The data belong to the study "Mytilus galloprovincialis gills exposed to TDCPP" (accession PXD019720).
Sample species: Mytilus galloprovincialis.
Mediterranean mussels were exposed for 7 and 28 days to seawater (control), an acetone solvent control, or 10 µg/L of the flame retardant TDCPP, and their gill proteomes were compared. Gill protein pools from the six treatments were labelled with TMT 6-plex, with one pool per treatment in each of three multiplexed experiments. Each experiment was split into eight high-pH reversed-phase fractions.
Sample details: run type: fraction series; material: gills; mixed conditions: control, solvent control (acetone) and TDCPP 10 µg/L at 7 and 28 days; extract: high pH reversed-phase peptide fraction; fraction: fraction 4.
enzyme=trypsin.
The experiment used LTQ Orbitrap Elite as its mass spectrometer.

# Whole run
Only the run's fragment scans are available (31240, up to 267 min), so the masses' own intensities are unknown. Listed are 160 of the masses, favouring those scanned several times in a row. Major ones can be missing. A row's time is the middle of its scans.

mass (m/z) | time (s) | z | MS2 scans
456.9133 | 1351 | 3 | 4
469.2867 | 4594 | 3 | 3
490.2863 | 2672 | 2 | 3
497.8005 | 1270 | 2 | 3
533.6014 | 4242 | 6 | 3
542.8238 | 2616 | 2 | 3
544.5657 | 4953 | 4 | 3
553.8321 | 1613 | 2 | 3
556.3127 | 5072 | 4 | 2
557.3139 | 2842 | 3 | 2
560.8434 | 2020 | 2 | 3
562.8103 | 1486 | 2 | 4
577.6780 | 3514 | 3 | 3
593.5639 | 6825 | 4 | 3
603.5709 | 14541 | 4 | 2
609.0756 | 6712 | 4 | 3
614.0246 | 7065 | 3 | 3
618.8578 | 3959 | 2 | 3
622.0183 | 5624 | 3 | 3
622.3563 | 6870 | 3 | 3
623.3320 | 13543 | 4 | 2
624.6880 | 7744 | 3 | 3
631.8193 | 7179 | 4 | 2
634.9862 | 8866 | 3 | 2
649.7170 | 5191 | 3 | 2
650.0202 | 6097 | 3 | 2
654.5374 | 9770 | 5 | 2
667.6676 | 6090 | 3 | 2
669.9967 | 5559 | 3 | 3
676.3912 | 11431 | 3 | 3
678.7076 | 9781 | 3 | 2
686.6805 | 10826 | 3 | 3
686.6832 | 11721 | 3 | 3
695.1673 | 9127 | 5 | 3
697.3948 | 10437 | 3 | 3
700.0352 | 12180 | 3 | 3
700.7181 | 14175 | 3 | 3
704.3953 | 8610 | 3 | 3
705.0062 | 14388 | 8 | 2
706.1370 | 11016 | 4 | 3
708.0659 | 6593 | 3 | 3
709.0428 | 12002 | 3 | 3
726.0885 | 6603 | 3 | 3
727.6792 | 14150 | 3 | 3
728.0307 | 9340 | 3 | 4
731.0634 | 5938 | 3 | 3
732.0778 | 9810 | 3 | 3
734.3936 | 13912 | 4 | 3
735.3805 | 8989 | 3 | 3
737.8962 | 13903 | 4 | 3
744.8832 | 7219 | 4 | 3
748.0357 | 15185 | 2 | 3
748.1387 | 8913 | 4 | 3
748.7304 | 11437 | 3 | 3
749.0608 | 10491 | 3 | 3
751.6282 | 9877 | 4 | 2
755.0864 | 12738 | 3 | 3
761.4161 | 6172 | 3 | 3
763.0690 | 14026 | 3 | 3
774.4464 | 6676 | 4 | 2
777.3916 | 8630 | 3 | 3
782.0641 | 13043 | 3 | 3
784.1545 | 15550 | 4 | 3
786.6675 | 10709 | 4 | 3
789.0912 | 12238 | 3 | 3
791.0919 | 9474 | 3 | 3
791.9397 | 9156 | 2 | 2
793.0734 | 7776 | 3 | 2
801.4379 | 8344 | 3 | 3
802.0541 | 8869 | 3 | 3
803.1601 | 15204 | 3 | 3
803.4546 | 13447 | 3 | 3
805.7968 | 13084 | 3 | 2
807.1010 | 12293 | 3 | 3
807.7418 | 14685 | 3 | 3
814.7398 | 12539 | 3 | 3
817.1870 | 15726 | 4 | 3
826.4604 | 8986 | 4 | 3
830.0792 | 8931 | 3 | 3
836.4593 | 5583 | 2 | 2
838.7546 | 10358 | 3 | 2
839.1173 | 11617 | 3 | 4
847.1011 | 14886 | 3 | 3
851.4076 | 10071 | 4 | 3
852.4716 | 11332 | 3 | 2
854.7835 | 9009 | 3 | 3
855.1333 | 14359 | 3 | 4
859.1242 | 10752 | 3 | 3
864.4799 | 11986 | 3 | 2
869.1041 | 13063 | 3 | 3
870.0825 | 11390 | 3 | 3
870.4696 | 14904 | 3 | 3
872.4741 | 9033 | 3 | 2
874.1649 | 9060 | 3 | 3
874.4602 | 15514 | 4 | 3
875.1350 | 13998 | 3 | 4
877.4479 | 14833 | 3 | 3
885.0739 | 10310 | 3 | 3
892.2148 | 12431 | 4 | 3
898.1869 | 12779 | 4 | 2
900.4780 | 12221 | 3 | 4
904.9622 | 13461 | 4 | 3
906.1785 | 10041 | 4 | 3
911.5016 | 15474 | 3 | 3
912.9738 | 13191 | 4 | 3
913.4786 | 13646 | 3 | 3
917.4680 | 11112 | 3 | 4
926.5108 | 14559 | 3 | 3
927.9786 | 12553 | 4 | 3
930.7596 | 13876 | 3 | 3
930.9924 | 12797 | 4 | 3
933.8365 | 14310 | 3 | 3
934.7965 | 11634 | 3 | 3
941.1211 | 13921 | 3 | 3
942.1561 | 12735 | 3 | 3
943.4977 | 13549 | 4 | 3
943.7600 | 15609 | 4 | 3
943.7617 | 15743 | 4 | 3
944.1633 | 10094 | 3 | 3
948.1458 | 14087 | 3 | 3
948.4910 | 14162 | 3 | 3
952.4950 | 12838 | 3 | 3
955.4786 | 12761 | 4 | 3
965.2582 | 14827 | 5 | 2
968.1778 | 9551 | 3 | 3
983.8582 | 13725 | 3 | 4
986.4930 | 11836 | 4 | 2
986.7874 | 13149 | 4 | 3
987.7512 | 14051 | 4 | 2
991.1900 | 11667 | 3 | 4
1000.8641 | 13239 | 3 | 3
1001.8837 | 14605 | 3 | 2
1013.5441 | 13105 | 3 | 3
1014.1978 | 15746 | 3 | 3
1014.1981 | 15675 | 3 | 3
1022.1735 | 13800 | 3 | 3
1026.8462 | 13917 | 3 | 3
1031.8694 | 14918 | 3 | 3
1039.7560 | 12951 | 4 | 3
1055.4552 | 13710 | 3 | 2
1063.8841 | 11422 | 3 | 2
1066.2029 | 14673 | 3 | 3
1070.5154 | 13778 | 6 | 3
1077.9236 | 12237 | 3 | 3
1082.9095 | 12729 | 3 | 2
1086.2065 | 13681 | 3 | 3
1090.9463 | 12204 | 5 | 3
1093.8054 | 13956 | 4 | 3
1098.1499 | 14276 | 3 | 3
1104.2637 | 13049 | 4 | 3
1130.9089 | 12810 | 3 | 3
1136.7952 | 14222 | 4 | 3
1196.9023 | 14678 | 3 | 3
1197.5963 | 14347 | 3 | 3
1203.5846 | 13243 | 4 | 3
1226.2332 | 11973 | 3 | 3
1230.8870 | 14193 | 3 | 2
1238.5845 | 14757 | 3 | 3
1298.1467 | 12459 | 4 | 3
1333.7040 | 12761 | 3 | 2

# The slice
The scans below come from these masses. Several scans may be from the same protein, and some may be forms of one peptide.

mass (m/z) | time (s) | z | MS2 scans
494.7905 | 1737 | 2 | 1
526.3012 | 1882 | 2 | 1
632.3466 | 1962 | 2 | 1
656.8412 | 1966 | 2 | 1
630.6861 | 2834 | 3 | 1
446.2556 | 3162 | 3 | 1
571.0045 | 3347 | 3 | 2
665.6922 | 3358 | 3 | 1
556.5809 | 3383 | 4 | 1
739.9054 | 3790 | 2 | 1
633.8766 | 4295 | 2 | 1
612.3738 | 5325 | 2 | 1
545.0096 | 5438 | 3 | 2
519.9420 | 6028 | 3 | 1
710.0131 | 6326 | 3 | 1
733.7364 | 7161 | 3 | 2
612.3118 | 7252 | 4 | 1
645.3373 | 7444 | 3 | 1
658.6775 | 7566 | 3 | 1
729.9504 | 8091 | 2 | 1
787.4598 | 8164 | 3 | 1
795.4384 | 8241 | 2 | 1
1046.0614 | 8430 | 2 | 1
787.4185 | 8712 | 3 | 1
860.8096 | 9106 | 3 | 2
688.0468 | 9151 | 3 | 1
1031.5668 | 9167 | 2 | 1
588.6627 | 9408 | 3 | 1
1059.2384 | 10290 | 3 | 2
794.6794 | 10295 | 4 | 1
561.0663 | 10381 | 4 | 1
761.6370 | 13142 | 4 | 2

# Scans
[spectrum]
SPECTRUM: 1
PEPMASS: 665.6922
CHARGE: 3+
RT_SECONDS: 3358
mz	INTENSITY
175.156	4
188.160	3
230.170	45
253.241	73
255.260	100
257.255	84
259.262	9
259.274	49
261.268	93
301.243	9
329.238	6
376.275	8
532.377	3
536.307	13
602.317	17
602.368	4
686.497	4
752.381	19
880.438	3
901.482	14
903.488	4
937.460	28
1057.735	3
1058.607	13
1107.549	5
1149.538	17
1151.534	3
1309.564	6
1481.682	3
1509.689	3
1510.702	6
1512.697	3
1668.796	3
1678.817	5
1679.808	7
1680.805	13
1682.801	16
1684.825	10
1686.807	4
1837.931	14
Suggested sequence: (tmt)-VK(tmt)C(cam)PDGQSEC(cam)K(tmt) - very high
Source protein: Granulins domain-containing protein (MGAL_10B073416, A0A8B6EV71)
Peak assignments:
whole tag 230.170
a1 301.243
b1 329.238
y1 376.275
y2 536.307
b2 686.497
y4 752.381
y5 880.438
y6 937.460
b5 1058.607
y8 1149.538
y9 1309.564

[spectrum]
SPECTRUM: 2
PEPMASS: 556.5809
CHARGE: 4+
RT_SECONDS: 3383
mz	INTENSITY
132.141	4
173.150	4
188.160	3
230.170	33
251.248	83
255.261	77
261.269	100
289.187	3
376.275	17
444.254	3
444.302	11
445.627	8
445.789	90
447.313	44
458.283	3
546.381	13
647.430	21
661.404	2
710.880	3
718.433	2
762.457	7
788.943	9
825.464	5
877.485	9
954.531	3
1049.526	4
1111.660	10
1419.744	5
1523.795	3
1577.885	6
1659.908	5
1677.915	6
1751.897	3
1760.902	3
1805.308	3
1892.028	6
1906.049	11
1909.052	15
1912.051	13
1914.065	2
Suggested sequence: (tmt)-K(tmt)ETK(tmt)GDDDTVAK(tmt) - very high
Source protein: Mitochondria-eating protein C-terminal domain-containing protein (MGAL_10B048980, A0A8B6BW48)
Peak assignments:
whole tag 230.170
y1 376.275
y2 447.313
y3 546.381
y4 647.430
y5 762.457
b8++ 788.943
y6 877.485
y8 1049.526
b9-H2O 1659.908
b9 1677.915

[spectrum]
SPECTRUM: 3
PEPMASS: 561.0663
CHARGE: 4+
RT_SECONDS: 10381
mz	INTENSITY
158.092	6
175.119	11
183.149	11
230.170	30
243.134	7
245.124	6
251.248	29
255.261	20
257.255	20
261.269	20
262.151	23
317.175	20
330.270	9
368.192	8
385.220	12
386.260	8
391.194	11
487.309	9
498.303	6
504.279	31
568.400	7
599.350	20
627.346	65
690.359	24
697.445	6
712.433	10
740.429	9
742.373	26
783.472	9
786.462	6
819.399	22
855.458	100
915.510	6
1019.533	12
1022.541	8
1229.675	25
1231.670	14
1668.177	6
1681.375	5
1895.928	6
Suggested sequence: LDRLELDPLK(tmt)EWLESR - very high
Source protein: DUF4795 domain-containing protein (MGAL_10B048926, A0A8B6G5T3)
Peak assignments:
y1-NH3 158.092
y1 175.119
whole tag 230.170
int LE 243.134
y2-NH3 245.124
y2 262.151
b3-NH3 368.192
b3 385.220
y3 391.194
int K(tmt)E 487.309
b4 498.303
y4 504.279
int PLK(tmt) 568.400
a5 599.350
b5 627.346
y5 690.359
int PLK(tmt)E 697.445
a6 712.433
b6 740.429
y6 819.399
b7 855.458

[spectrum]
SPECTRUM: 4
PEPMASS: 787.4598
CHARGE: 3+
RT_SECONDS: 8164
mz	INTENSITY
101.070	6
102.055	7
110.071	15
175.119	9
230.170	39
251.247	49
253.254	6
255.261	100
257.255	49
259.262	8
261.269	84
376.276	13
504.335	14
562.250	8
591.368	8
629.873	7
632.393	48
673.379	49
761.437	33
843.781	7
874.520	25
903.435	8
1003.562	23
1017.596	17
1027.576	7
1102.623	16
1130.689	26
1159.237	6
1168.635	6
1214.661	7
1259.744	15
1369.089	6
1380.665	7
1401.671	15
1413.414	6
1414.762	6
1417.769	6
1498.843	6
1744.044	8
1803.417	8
Suggested sequence: (tmt)-DK(tmt)VSELQVELEGAQK(tmt) - very high
Source protein: Myosin heavy chain 6/7 (MGAL_10B042719, A0A8B6H9X2)
Peak assignments:
Imm-Q 101.070
Imm-E 102.055
whole tag 230.170
y1 376.276
y2 504.335
b7++ 629.873
y4 632.393
y5 761.437
y6 874.520
y7 1003.562
b5 1017.596
y8 1102.623
b6 1130.689

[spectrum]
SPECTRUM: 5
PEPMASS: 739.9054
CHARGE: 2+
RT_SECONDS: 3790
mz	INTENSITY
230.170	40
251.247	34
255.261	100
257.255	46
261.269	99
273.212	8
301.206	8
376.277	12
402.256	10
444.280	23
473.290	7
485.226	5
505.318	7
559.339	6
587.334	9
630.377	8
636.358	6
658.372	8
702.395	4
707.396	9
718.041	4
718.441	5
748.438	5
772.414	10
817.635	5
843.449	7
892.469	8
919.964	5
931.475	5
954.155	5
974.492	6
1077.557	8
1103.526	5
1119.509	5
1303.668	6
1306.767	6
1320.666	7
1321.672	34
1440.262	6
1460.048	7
Suggested sequence: (tmt)-ATANANAMEK(tmt) - very high
Source protein: Myosin heavy chain 6/7 (MGAL_10B042719, A0A8B6H9X2)
Peak assignments:
whole tag 230.170
a1 273.212
b1 301.206
y1 376.277
b2 402.256
b3 473.290
y2 505.318
a4 559.339
b4 587.334
a5 630.377
y3 636.358
b5 658.372
y4 707.396
b6 772.414
b7 843.449
y6 892.469
b8 974.492
y8 1077.557
b9 1103.526

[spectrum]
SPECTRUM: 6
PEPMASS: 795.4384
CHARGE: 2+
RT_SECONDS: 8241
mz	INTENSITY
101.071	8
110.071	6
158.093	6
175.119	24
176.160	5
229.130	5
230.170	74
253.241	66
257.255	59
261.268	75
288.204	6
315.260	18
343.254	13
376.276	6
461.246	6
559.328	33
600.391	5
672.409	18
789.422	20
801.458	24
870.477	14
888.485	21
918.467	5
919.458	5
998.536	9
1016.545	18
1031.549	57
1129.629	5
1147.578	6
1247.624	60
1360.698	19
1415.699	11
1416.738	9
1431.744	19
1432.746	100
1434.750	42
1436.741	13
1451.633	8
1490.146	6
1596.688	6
Suggested sequence: (tmt)-ITDLESQLSQAR - very high
Source protein: Outer dense fiber protein 2 (MGAL_10B014479, A0A8B6FSY5)
Peak assignments:
Imm-Q 101.071
y1-NH3 158.093
y1 175.119
y2-NH3 229.130
whole tag 230.170
a1 315.260
b1 343.254
y4 461.246
b3 559.328
b4 672.409
y7 789.422
b5 801.458
b6-H2O 870.477
b6 888.485
y8 918.467
b7-H2O 998.536
b7 1016.545
y9 1031.549
b8 1129.629
y11 1247.624

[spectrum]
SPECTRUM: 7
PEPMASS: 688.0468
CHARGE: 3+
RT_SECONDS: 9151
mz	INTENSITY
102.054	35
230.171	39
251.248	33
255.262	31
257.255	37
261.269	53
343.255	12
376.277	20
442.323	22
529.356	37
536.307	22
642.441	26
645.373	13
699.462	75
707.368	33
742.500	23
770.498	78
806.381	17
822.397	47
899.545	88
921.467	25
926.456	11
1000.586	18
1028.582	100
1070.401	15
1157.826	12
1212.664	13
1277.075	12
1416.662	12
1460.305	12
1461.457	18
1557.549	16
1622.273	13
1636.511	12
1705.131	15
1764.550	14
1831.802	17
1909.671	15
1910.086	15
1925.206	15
Suggested sequence: (tmt)-LVSIGAEEIVDGNC(cam)K(tmt) - very high
Source protein: Calponin-homology (CH) domain-containing protein (MGAL_10B042695, A0A8B6EA34)
Peak assignments:
Imm-E 102.054
whole tag 230.171
b1 343.255
y1 376.277
b2 442.323
b3 529.356
y2 536.307
b4 642.441
b5 699.462
y4 707.368
a6 742.500
b6 770.498
y5 822.397
b7 899.545
y6 921.467
a8 1000.586
b8 1028.582

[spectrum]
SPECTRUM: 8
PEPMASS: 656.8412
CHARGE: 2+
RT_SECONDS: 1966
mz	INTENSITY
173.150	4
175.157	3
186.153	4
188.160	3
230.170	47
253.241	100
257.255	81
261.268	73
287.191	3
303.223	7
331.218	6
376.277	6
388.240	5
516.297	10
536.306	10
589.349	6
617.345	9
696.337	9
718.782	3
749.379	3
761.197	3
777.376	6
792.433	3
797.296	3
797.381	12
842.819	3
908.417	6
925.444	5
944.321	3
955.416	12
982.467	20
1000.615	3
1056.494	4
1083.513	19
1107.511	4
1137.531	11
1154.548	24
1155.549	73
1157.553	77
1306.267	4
Suggested sequence: (tmt)-TGQTC(cam)C(cam)K(tmt) - very high
Source protein: Granulins domain-containing protein (MGAL_10B073416, A0A8B6EV71)
Peak assignments:
whole tag 230.170
a1 303.223
b1 331.218
y1 376.277
b2 388.240
b3 516.297
y2 536.306
a4 589.349
b4 617.345
y3 696.337
a5 749.379
b5 777.376
y4 797.381
y5-NH3 908.417
y5 925.444
y6 982.467

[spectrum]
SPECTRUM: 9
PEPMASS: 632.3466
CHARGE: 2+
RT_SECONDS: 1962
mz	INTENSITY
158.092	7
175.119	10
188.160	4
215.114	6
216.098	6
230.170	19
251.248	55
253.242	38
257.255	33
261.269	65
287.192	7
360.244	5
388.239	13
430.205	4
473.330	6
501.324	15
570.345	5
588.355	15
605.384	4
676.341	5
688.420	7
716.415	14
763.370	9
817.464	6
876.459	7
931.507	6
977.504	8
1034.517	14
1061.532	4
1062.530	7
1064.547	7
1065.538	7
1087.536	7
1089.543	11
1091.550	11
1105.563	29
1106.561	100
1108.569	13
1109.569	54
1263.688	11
Suggested sequence: (tmt)-GTISQTNTGR - very high
Source protein: Mannose receptor, C type (MGAL_10B012859, A0A8B6HBZ2)
Peak assignments:
y1-NH3 158.092
y1 175.119
y2-NH3 215.114
whole tag 230.170
b1 287.192
a2 360.244
b2 388.239
y4-NH3 430.205
a3 473.330
b3 501.324
b4-H2O 570.345
b4 588.355
y6 676.341
a5 688.420
b5 716.415
y7 763.370
b6 817.464
y8 876.459
b7 931.507
y9 977.504
p 1263.688

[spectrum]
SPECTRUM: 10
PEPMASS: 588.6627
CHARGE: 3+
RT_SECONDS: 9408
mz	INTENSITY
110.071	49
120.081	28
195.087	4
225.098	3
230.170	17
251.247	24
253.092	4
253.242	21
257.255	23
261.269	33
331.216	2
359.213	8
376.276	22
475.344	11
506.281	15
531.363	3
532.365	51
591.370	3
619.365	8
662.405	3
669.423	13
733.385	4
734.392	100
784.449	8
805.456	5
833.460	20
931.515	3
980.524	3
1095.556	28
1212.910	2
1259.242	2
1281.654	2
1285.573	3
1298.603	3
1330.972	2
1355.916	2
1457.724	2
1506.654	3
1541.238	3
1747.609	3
Suggested sequence: (tmt)-EFLDVFDHGVK(tmt) - very high
Source protein: EF-hand domain-containing protein (MGAL_10B017415, A0A8B6ELY9)
Peak assignments:
Imm-H 110.071
Imm-F 120.081
int HG 195.087
int DH-CO 225.098
whole tag 230.170
int DH 253.092
a1 331.216
b1 359.213
y1 376.276
y2 475.344
b2 506.281
y3 532.365
a3 591.370
b3 619.365
y4 669.423
b4 734.392
y5 784.449
b5 833.460
y6 931.515
b6 980.524
b7 1095.556

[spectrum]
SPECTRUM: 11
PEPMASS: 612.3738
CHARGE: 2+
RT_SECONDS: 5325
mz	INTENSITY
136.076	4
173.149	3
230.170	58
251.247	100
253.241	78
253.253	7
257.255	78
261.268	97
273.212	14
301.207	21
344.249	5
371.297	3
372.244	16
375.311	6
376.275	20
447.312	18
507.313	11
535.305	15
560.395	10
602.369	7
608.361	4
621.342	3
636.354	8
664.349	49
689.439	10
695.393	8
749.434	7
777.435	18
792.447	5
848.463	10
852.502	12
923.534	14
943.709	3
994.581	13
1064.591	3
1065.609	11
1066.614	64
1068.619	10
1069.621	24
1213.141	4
Suggested sequence: (tmt)-AAYEIAK(tmt) - very high
Source protein: Beta'-coat protein (MGAL_10B047961, A0A8B6CNW7)
Peak assignments:
Imm-Y 136.076
whole tag 230.170
a1 273.212
b1 301.207
a2 344.249
b2 372.244
y1 376.275
y2 447.312
a3 507.313
b3 535.305
y3 560.395
a4 636.354
b4 664.349
y4 689.439
a5 749.434
b5 777.435
b6 848.463
y5 852.502
y6 923.534

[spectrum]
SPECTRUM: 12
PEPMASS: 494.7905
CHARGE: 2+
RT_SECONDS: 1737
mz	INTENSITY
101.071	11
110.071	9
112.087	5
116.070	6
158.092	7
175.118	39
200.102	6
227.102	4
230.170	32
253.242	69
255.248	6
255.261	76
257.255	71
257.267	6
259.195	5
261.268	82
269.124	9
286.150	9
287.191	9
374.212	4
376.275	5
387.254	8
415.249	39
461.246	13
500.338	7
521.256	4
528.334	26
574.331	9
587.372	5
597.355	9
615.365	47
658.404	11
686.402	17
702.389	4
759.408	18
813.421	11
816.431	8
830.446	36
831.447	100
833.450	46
Suggested sequence: (tmt)-GQISAQR - very high
Source protein: Outer dense fiber protein 2 (MGAL_10B014479, A0A8B6FSY5)
Peak assignments:
Imm-Q 101.071
Imm-R-NH3 112.087
y1-NH3 158.092
y1 175.118
whole tag 230.170
a1 259.195
y2-NH3 286.150
b1 287.191
y3 374.212
a2 387.254
b2 415.249
y4 461.246
a3 500.338
b3 528.334
y5 574.331
a4 587.372
b4-H2O 597.355
b4 615.365
a5 658.404
b5 686.402
y6 702.389

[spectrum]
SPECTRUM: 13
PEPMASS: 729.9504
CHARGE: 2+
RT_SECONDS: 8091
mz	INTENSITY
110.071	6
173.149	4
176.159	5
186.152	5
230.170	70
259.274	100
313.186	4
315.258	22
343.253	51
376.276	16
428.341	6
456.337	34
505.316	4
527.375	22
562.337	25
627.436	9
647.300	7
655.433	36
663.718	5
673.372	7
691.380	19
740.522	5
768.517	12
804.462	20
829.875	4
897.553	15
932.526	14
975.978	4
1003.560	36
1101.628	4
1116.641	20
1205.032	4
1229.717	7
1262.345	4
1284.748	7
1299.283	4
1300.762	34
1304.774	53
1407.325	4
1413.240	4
Suggested sequence: (tmt)-LAQLLEDAK(tmt) - moderate; alternatively (tmt)-LALQLEDAK(tmt) - very low
Two adjacent residues could be the other way round.
Source protein: Myosin heavy chain 6/7 (MGAL_10B042719, A0A8B6H9X2), if the peptide is right
Peak assignments under the best match:
whole tag 230.170
int AQL 313.186
a1 315.258
b1 343.253
y1 376.276
y3 562.337
a4 627.436
b4 655.433
y4-H2O 673.372
y4 691.380
a5 740.522
b5 768.517
y5 804.462
b6 897.553
y8 1116.641

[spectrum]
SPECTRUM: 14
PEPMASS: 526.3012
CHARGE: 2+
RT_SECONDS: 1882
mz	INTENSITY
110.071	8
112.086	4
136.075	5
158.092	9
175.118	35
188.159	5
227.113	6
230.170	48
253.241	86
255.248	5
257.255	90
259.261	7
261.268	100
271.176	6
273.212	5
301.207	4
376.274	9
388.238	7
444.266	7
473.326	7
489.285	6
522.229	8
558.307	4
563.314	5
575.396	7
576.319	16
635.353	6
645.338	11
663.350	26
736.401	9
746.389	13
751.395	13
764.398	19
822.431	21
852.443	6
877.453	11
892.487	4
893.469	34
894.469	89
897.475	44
Suggested sequence: (tmt)-ASTSSTLR - very high
Source protein: X-linked retinitis pigmentosa GTPase regulator (MGAL_10B000172, A0A8B6GPM0)
Peak assignments:
Imm-R-NH3 112.086
y1-NH3 158.092
y1 175.118
whole tag 230.170
y2-NH3 271.176
a1 273.212
b1 301.207
b2 388.238
b3 489.285
b4-H2O 558.307
y5 563.314
b4 576.319
a5 635.353
b5-H2O 645.338
b5 663.350
a6 736.401
b6-H2O 746.389
y7 751.395
b6 764.398

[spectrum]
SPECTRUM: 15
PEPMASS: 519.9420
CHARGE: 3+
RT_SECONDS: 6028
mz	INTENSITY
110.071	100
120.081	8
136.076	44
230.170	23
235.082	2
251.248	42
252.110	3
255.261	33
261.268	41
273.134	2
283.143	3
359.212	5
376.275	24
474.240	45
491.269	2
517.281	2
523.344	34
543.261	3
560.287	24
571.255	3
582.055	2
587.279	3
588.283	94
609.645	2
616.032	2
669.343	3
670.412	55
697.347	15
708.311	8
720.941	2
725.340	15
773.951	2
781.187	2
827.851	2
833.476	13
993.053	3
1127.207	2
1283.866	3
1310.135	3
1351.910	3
Suggested sequence: (tmt)-EDNHYFFK(tmt) - very high
Source protein: Arachidonate 5-lipoxygenase (MGAL_10B062342, A0A8B6CA31)
Peak assignments:
Imm-H 110.071
Imm-F 120.081
Imm-Y 136.076
whole tag 230.170
int NH 252.110
b1 359.212
y1 376.275
b2 474.240
y2 523.344
a3 560.287
b3-NH3 571.255
b3 588.283
y3 670.412
a4 697.347
b4-NH3 708.311
b4 725.340
y4 833.476

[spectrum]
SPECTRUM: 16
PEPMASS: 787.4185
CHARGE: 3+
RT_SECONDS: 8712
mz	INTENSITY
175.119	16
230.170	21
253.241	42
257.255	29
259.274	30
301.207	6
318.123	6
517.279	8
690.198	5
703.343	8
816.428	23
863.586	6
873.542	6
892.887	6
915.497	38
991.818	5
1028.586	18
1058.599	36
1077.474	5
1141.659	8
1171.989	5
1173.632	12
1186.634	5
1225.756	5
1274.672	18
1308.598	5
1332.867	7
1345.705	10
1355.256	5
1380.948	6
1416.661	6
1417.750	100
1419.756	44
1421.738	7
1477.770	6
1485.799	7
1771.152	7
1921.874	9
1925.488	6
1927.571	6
Suggested sequence: none found

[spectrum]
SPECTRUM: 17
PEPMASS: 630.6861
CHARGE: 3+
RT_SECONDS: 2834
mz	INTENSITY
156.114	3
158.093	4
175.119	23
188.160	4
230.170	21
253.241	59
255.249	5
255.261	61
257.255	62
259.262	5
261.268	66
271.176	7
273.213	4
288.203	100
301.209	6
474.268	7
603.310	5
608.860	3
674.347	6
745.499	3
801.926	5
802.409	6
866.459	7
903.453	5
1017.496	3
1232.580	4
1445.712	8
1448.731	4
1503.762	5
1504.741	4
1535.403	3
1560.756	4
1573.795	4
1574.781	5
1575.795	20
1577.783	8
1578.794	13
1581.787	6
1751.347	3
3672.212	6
Suggested sequence: (tmt)-AK(tmt)SQNTQAEADLR - very high
Source protein: Endophilin-B (MGAL_10B062503, A0A8B6EMN7)
Peak assignments:
y1-NH3 158.093
y1 175.119
whole tag 230.170
y2-NH3 271.176
a1 273.213
y2 288.203
b1 301.209
y4 474.268
y5 603.310
b7++ 608.860
y6 674.347
b3 745.499
b11++ 801.926
y7 802.409
y8 903.453
y9 1017.496
y11 1232.580

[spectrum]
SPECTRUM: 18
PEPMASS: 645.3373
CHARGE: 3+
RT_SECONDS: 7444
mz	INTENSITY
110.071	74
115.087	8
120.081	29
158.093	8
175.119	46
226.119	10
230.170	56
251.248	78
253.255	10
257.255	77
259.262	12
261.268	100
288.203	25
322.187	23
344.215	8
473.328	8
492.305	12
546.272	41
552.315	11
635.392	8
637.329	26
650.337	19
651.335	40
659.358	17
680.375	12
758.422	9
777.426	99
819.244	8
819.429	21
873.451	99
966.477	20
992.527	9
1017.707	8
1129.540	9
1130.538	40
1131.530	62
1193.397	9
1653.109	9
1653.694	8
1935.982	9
Suggested sequence: (tmt)-NSDLVDFHPQYLTR - very high
Source protein: Uncharacterized protein (MGAL_10B003754, A0A8B6D6S3)
Peak assignments:
Imm-H 110.071
Imm-F 120.081
y1-NH3 158.093
y1 175.119
whole tag 230.170
b1 344.215
b3 546.272
y4 552.315
b4 659.358
y5 680.375
b5 758.422
y6 777.426
b6 873.451

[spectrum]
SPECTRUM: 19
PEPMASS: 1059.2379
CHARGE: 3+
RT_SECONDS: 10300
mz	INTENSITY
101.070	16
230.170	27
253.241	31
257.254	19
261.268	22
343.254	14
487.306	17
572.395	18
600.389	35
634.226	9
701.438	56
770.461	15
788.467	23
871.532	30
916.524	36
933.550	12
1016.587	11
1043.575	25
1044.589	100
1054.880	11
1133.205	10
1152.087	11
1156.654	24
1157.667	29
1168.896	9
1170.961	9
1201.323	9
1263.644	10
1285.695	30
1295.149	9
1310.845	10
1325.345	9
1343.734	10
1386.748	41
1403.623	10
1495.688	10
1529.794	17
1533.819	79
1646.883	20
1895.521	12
Suggested sequence: (tmt)-LSGITSQQIADGEIFTEIGDQNK(tmt)PR - very high
Source protein: Mitochondria-eating protein C-terminal domain-containing protein (MGAL_10B048980, A0A8B6BW48)
Peak assignments:
Imm-Q 101.070
whole tag 230.170
b1 343.254
b3 487.306
a4 572.395
b4 600.389
b5 701.438
b6-H2O 770.461
b6 788.467
y5 871.532
b7 916.524
a8 1016.587
y7 1043.575
b8 1044.589
y8 1156.654
b9 1157.667
y9 1285.695
b11 1343.734
y10 1386.748
b13 1529.794
y11 1533.819
y12 1646.883

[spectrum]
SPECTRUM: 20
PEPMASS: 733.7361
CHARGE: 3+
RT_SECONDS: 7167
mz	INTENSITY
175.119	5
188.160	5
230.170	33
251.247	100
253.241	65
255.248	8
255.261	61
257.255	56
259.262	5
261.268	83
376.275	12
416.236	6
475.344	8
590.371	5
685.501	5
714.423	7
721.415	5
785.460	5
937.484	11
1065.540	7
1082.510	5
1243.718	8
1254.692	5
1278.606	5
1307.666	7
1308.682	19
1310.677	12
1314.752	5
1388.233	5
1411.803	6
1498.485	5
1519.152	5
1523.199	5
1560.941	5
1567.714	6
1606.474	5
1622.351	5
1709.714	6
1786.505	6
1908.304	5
Suggested sequence: (tmt)-ADK(tmt)DFVQSEMDVK(tmt) - high
Source protein: DUF4795 domain-containing protein (MGAL_10B048926, A0A8B6G5T3)
Peak assignments:
whole tag 230.170
y1 376.275
b2 416.236
y2 475.344
y3 590.371
y4 721.415
y6 937.484
y7 1065.540

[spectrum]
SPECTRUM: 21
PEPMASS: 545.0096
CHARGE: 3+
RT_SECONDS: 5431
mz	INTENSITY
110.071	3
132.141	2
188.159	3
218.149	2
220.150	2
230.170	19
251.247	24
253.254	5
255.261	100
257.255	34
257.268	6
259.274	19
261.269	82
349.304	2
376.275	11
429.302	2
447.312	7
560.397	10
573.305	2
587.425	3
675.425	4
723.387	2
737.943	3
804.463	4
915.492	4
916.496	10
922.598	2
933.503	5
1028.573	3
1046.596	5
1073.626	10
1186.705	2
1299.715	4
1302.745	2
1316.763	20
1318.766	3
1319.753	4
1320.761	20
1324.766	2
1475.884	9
Suggested sequence: (tmt)-K(tmt)LEEDLAK(tmt) - very high
Source protein: Myosin heavy chain 6/7 (MGAL_10B042719, A0A8B6H9X2)
Peak assignments:
whole tag 230.170
y1 376.275
y2-H2O 429.302
y2 447.312
y3 560.397
b1 587.425
y4 675.425
y5 804.463
y6-H2O 915.492
y6-NH3 916.496
y6 933.503
y7-H2O 1028.573
y7 1046.596
b5 1073.626
b6 1186.705

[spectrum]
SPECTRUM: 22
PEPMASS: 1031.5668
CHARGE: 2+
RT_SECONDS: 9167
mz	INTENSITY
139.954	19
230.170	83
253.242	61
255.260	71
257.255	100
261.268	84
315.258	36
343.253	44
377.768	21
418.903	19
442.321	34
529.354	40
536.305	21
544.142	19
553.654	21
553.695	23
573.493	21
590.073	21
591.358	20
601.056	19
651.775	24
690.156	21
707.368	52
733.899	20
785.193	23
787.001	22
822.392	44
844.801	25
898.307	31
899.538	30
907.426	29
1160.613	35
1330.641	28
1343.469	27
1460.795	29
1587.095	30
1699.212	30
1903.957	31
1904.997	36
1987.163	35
The same neutral mass as scan 7, in a different charge state and at about the same time. Shared peaks include scan 7's b1, b2, b3, b7, y2, y4 and y5.
Suggested sequence: (tmt)-LVSIGAEEIVDGNC(cam)K(tmt) - very high
Source protein: Calponin-homology (CH) domain-containing protein (MGAL_10B042695, A0A8B6EA34)
Peak assignments:
whole tag 230.170
a1 315.258
b1 343.253
b2 442.321
b3 529.354
y2 536.305
y4 707.368
y5 822.392
b7 899.538

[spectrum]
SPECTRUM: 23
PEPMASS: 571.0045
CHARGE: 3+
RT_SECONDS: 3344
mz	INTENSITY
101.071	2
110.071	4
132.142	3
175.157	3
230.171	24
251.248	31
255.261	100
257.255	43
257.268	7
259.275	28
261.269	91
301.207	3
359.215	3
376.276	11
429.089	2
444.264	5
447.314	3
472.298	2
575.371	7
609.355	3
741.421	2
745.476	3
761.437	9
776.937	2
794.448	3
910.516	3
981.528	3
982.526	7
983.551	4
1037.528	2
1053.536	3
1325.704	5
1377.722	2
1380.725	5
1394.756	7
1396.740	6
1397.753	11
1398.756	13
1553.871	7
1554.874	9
Suggested sequence: (tmt)-AK(tmt)YEGEGAAK(tmt) - high
Source protein: Myosin heavy chain 6/7 (MGAL_10B042719, A0A8B6H9X2)
Peak assignments:
whole tag 230.171
b1 301.207
y1 376.276
y2 447.314
y4 575.371
y6 761.437
y8 1053.536

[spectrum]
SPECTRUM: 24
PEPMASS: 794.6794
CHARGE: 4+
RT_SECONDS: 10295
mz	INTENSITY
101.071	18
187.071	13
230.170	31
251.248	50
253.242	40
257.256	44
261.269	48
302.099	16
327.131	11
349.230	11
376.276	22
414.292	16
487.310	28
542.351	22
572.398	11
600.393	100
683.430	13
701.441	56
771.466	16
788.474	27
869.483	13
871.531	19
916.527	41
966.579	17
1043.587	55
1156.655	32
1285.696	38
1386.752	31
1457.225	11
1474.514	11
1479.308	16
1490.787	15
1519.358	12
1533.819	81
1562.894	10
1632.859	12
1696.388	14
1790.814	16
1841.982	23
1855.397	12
The same neutral mass as scan 19, at another charge and at about the same time. The peaks in common include that scan's b6, b7, y5, y7, y8, y9, y10 and y11.
Suggested sequence: (tmt)-LSGITSQQIADGEIFTEIGDQNK(tmt)PR - high
Source protein: Mitochondria-eating protein C-terminal domain-containing protein (MGAL_10B048980, A0A8B6BW48)
Peak assignments:
Imm-Q 101.071
int AD 187.071
whole tag 230.170
int DGE 302.099
b3 487.310
a4 572.398
b4 600.393
b5-H2O 683.430
b5 701.441
b6 788.474
y5 871.531
b7 916.527
y7 1043.587
y8 1156.655
y9 1285.696
y10 1386.752
y11 1533.819

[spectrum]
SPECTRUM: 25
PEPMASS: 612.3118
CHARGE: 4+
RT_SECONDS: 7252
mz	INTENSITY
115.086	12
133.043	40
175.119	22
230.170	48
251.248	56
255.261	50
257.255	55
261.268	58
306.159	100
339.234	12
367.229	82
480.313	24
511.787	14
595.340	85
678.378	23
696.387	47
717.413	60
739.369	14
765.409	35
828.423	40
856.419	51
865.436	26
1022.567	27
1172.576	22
Suggested sequence: (tmt)-HIDTC(cam)LPQDDPFK(tmt)DMR - very high
Source protein: Arachidonate 5-lipoxygenase (MGAL_10B062342, A0A8B6CA31)
Peak assignments:
Imm-C(cam) 133.043
y1 175.119
whole tag 230.170
y2 306.159
a1 339.234
b1 367.229
b2 480.313
y6++ 511.787
b3 595.340
b4-H2O 678.378
b4 696.387
int DPFK(tmt) 717.413
y10++ 739.369
a5 828.423
b5 856.419
y6 1022.567

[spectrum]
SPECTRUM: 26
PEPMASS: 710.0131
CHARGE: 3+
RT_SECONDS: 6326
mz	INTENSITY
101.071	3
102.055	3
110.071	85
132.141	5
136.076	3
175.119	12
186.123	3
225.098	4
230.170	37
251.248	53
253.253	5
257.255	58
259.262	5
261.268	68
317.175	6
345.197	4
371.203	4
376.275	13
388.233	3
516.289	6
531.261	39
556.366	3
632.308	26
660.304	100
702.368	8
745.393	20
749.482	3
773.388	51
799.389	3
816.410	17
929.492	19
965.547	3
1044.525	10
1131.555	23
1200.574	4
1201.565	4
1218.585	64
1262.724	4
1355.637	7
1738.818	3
Suggested sequence: (tmt)-DADEIHSSDINWQNVR - very high
Source protein: Uncharacterized protein (MGAL_10B008668, A0A8B6BGP5)
Peak assignments:
Imm-Q 101.071
Imm-E 102.055
Imm-H 110.071
y1 175.119
int HS 225.098
whole tag 230.170
b1 345.197
y3-NH3 371.203
y3 388.233
y4 516.289
b3 531.261
a4 632.308
b4 660.304
y5 702.368
a5 745.393
b5 773.388
y13++ 799.389
y6 816.410
y7 929.492
y8 1044.525
y9 1131.555
y10-H2O 1200.574
y10-NH3 1201.565
y10 1218.585
y11 1355.637

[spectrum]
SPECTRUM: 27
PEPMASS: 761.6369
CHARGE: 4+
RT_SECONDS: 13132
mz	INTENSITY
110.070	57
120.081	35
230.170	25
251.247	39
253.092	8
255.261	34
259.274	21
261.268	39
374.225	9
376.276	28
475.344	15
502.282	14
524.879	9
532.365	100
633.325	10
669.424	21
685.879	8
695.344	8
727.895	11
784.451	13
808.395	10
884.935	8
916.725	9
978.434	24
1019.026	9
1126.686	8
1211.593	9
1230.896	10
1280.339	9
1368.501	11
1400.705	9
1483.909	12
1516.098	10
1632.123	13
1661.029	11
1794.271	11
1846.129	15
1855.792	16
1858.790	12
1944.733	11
Compared with scan 10, this peptide measures about 1279.55 Da heavier. The peaks in common include that scan's y1, y2, y3, y4 and y5.
Suggested sequence: (tmt)-SGQMTEDEVFREFLDVFDHGVK(tmt) - high
Source protein: EF-hand domain-containing protein (MGAL_10B017415, A0A8B6ELY9)
Peak assignments:
Imm-H 110.070
Imm-F 120.081
whole tag 230.170
int DH 253.092
b2 374.225
y1 376.276
y2 475.344
b3 502.282
y3 532.365
b4 633.325
y4 669.424
y5 784.451
b7 978.434

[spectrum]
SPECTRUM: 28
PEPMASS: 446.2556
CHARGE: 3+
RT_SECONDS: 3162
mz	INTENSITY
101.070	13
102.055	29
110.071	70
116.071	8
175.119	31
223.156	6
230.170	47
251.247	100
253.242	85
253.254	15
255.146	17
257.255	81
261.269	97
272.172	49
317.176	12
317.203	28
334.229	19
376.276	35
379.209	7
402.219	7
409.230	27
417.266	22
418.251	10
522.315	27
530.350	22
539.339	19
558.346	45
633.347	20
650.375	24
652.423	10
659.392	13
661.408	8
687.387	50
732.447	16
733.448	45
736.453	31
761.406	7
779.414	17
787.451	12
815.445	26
Suggested sequence: (tmt)-SQLEQIHPR - very high
Source protein: Outer dense fiber protein 2 (MGAL_10B014479, A0A8B6FSY5)
Peak assignments:
Imm-Q 101.070
Imm-E 102.055
Imm-H 110.071
y1 175.119
whole tag 230.170
y2-NH3 255.146
y2 272.172
y5-NH3++ 317.176
b1 317.203
int QIH 379.209
y3 409.230
a2 417.266
y4 522.315
a3 530.350
b3 558.346
y5-NH3 633.347
y5 650.375
a4 659.392
b4 687.387
y6-H2O 761.406
y6 779.414
a5 787.451
b5 815.445

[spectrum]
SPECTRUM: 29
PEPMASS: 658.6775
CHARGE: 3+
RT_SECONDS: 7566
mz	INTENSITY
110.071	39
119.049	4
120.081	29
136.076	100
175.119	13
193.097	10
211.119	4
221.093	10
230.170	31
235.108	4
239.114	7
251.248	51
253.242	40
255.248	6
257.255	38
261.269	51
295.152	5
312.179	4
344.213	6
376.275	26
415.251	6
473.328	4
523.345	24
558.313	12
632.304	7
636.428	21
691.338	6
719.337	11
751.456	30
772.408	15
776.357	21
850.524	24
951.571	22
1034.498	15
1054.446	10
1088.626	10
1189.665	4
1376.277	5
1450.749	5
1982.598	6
Suggested sequence: unassigned

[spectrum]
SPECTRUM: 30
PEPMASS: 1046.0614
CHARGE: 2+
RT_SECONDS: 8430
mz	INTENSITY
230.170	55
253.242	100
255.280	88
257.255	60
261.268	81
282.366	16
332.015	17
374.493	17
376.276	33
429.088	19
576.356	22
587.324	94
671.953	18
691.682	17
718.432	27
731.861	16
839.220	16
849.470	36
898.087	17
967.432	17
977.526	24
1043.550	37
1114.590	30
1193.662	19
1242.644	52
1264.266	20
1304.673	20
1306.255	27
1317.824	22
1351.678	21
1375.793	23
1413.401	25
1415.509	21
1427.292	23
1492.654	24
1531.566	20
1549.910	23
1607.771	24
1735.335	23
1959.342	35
Suggested sequence: (tmt)-IEDLSQQAQMAAAEK(tmt) - very high
Source protein: Nascent polypeptide-associated complex subunit alpha (MGAL_10B088877, A0A8B6F9Y3)
Peak assignments:
whole tag 230.170
y1 376.276
y3 576.356
b3 587.324
y5 718.432
y6 849.470
y7 977.526
b7 1043.550
b8 1114.590
b9 1242.644
y10 1304.673

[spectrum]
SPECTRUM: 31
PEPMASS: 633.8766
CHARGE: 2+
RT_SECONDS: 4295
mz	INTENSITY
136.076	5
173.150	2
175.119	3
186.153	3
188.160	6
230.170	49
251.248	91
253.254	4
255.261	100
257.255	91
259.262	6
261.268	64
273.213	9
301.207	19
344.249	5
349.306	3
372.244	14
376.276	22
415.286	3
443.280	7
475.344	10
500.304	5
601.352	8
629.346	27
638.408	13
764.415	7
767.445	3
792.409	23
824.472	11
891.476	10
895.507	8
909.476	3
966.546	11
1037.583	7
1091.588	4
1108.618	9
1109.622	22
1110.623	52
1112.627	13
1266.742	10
Suggested sequence: (tmt)-AAAGEYVK(tmt) - very high
Source protein: Mitochondria-eating protein C-terminal domain-containing protein (MGAL_10B048980, A0A8B6BW48)
Peak assignments:
Imm-Y 136.076
whole tag 230.170
a1 273.213
b1 301.207
a2 344.249
b2 372.244
y1 376.276
a3 415.286
b3 443.280
y2 475.344
b4 500.304
a5 601.352
b5 629.346
y3 638.408
a6 764.415
y4 767.445
b6 792.409
y5 824.472
b7 891.476
y6 895.507
y7 966.546
p 1266.742

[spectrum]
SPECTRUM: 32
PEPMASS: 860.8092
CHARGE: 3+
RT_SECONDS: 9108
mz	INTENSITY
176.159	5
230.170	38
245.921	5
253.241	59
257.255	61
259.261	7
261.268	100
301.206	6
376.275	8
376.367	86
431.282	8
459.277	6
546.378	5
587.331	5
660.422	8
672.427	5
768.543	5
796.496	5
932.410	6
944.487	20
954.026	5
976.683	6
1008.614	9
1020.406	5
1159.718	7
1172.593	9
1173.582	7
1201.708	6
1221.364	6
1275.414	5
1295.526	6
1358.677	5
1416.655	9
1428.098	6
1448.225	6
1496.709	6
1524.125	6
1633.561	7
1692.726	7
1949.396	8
Suggested sequence: (tmt)-AGTQIEDIDEDFK(tmt)NGLK(tmt) - high
Source protein: Calponin-homology (CH) domain-containing protein (MGAL_10B042695, A0A8B6EA34)
Peak assignments:
whole tag 230.170
b1 301.206
y1 376.275
a3 431.282
b3 459.277
y3 546.378
b4 587.331
y4 660.422
b7 944.487
b9 1172.593
b11 1416.655

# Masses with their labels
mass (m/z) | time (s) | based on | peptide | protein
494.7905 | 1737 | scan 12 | (tmt)-GQISAQR | Outer dense fiber protein 2 (A0A8B6FSY5)
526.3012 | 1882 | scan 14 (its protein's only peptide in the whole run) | (tmt)-ASTSSTLR | X-linked retinitis pigmentosa GTPase regulator (A0A8B6GPM0) (rests on one peptide)
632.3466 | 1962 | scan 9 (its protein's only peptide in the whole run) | (tmt)-GTISQTNTGR | Mannose receptor, C type (A0A8B6HBZ2) (rests on one peptide)
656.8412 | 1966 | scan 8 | (tmt)-TGQTC(cam)C(cam)K(tmt) | Granulins domain-containing protein (A0A8B6EV71)
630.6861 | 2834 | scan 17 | (tmt)-AK(tmt)SQNTQAEADLR | Endophilin-B (A0A8B6EMN7)
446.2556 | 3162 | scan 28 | (tmt)-SQLEQIHPR | Outer dense fiber protein 2 (A0A8B6FSY5)
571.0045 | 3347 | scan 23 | (tmt)-AK(tmt)YEGEGAAK(tmt) | Myosin heavy chain 6/7 (A0A8B6H9X2)
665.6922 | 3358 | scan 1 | (tmt)-VK(tmt)C(cam)PDGQSEC(cam)K(tmt) | Granulins domain-containing protein (A0A8B6EV71)
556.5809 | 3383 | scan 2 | (tmt)-K(tmt)ETK(tmt)GDDDTVAK(tmt) | Mitochondria-eating protein C-terminal domain-containing protein (A0A8B6BW48)
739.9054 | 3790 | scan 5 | (tmt)-ATANANAMEK(tmt) | Myosin heavy chain 6/7 (A0A8B6H9X2)
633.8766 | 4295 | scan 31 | (tmt)-AAAGEYVK(tmt) | Mitochondria-eating protein C-terminal domain-containing protein (A0A8B6BW48)
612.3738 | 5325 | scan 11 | (tmt)-AAYEIAK(tmt) | Beta'-coat protein (A0A8B6CNW7)
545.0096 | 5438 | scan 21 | (tmt)-K(tmt)LEEDLAK(tmt) | Myosin heavy chain 6/7 (A0A8B6H9X2)
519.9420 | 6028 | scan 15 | (tmt)-EDNHYFFK(tmt) | Arachidonate 5-lipoxygenase (A0A8B6CA31)
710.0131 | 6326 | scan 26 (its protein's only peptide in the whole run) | (tmt)-DADEIHSSDINWQNVR | Uncharacterized protein (A0A8B6BGP5) (rests on one peptide)
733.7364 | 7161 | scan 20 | (tmt)-ADK(tmt)DFVQSEMDVK(tmt) | DUF4795 domain-containing protein (A0A8B6G5T3)
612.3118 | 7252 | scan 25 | (tmt)-HIDTC(cam)LPQDDPFK(tmt)DMR | Arachidonate 5-lipoxygenase (A0A8B6CA31)
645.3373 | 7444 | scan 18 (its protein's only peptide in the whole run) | (tmt)-NSDLVDFHPQYLTR | Uncharacterized protein (A0A8B6D6S3) (rests on one peptide)
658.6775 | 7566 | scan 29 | not assigned | -
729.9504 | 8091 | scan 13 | (tmt)-LAQLLEDAK(tmt) (uncertain) | Myosin heavy chain 6/7 (A0A8B6H9X2), if the peptide is right
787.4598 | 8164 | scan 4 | (tmt)-DK(tmt)VSELQVELEGAQK(tmt) | Myosin heavy chain 6/7 (A0A8B6H9X2)
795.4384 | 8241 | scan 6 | (tmt)-ITDLESQLSQAR | Outer dense fiber protein 2 (A0A8B6FSY5)
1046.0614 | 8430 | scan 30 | (tmt)-IEDLSQQAQMAAAEK(tmt) | Nascent polypeptide-associated complex subunit alpha (A0A8B6F9Y3)
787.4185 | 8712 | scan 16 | not assigned | -
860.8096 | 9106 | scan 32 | (tmt)-AGTQIEDIDEDFK(tmt)NGLK(tmt) | Calponin-homology (CH) domain-containing protein (A0A8B6EA34)
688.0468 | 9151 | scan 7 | (tmt)-LVSIGAEEIVDGNC(cam)K(tmt) | Calponin-homology (CH) domain-containing protein (A0A8B6EA34)
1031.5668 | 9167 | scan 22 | (tmt)-LVSIGAEEIVDGNC(cam)K(tmt) | Calponin-homology (CH) domain-containing protein (A0A8B6EA34)
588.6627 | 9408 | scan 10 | (tmt)-EFLDVFDHGVK(tmt) | EF-hand domain-containing protein (A0A8B6ELY9)
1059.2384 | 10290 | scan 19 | (tmt)-LSGITSQQIADGEIFTEIGDQNK(tmt)PR | Mitochondria-eating protein C-terminal domain-containing protein (A0A8B6BW48)
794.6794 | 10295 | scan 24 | (tmt)-LSGITSQQIADGEIFTEIGDQNK(tmt)PR | Mitochondria-eating protein C-terminal domain-containing protein (A0A8B6BW48)
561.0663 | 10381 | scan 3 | LDRLELDPLK(tmt)EWLESR | DUF4795 domain-containing protein (A0A8B6G5T3)
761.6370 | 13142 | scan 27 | (tmt)-SGQMTEDEVFREFLDVFDHGVK(tmt) | EF-hand domain-containing protein (A0A8B6ELY9)

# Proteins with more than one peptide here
- Scans 1 and 8: 2 peptides of Granulins domain-containing protein (MGAL_10B073416, A0A8B6EV71). These scans cover residues 303-309 and 367-377 of its 1026 residues.
- Scans 2, 19, 24 and 31: 3 peptides of Mitochondria-eating protein C-terminal domain-containing protein (MGAL_10B048980, A0A8B6BW48). These scans cover residues 265-272, 350-374 and 457-468 of its 583 residues.
- Scans 3 and 20: 2 peptides of DUF4795 domain-containing protein (MGAL_10B048926, A0A8B6G5T3). These scans cover residues 246-258 and 313-328 of its 631 residues.
- Scans 4, 5, 21 and 23: 4 peptides of Myosin heavy chain 6/7 (MGAL_10B042719, A0A8B6H9X2). These scans cover residues 2448-2455, 2963-2972, 3025-3034 and 3048-3062 of its 3531 residues. Scan 13 may belong here too.
- Scans 6, 12 and 28: 3 peptides of Outer dense fiber protein 2 (MGAL_10B014479, A0A8B6FSY5). These scans cover residues 334-340, 450-458 and 772-783 of its 849 residues.
- Scans 7, 22 and 32: 2 peptides of Calponin-homology (CH) domain-containing protein (MGAL_10B042695, A0A8B6EA34). These scans cover residues 45-61 and 104-118 of its 202 residues.
- Scans 10 and 27: 2 peptides of EF-hand domain-containing protein (MGAL_10B017415, A0A8B6ELY9). These scans cover residues 104-125 of its 161 residues.
- Scans 15 and 25: 2 peptides of Arachidonate 5-lipoxygenase (MGAL_10B062342, A0A8B6CA31). These scans cover residues 107-130 of its 355 residues.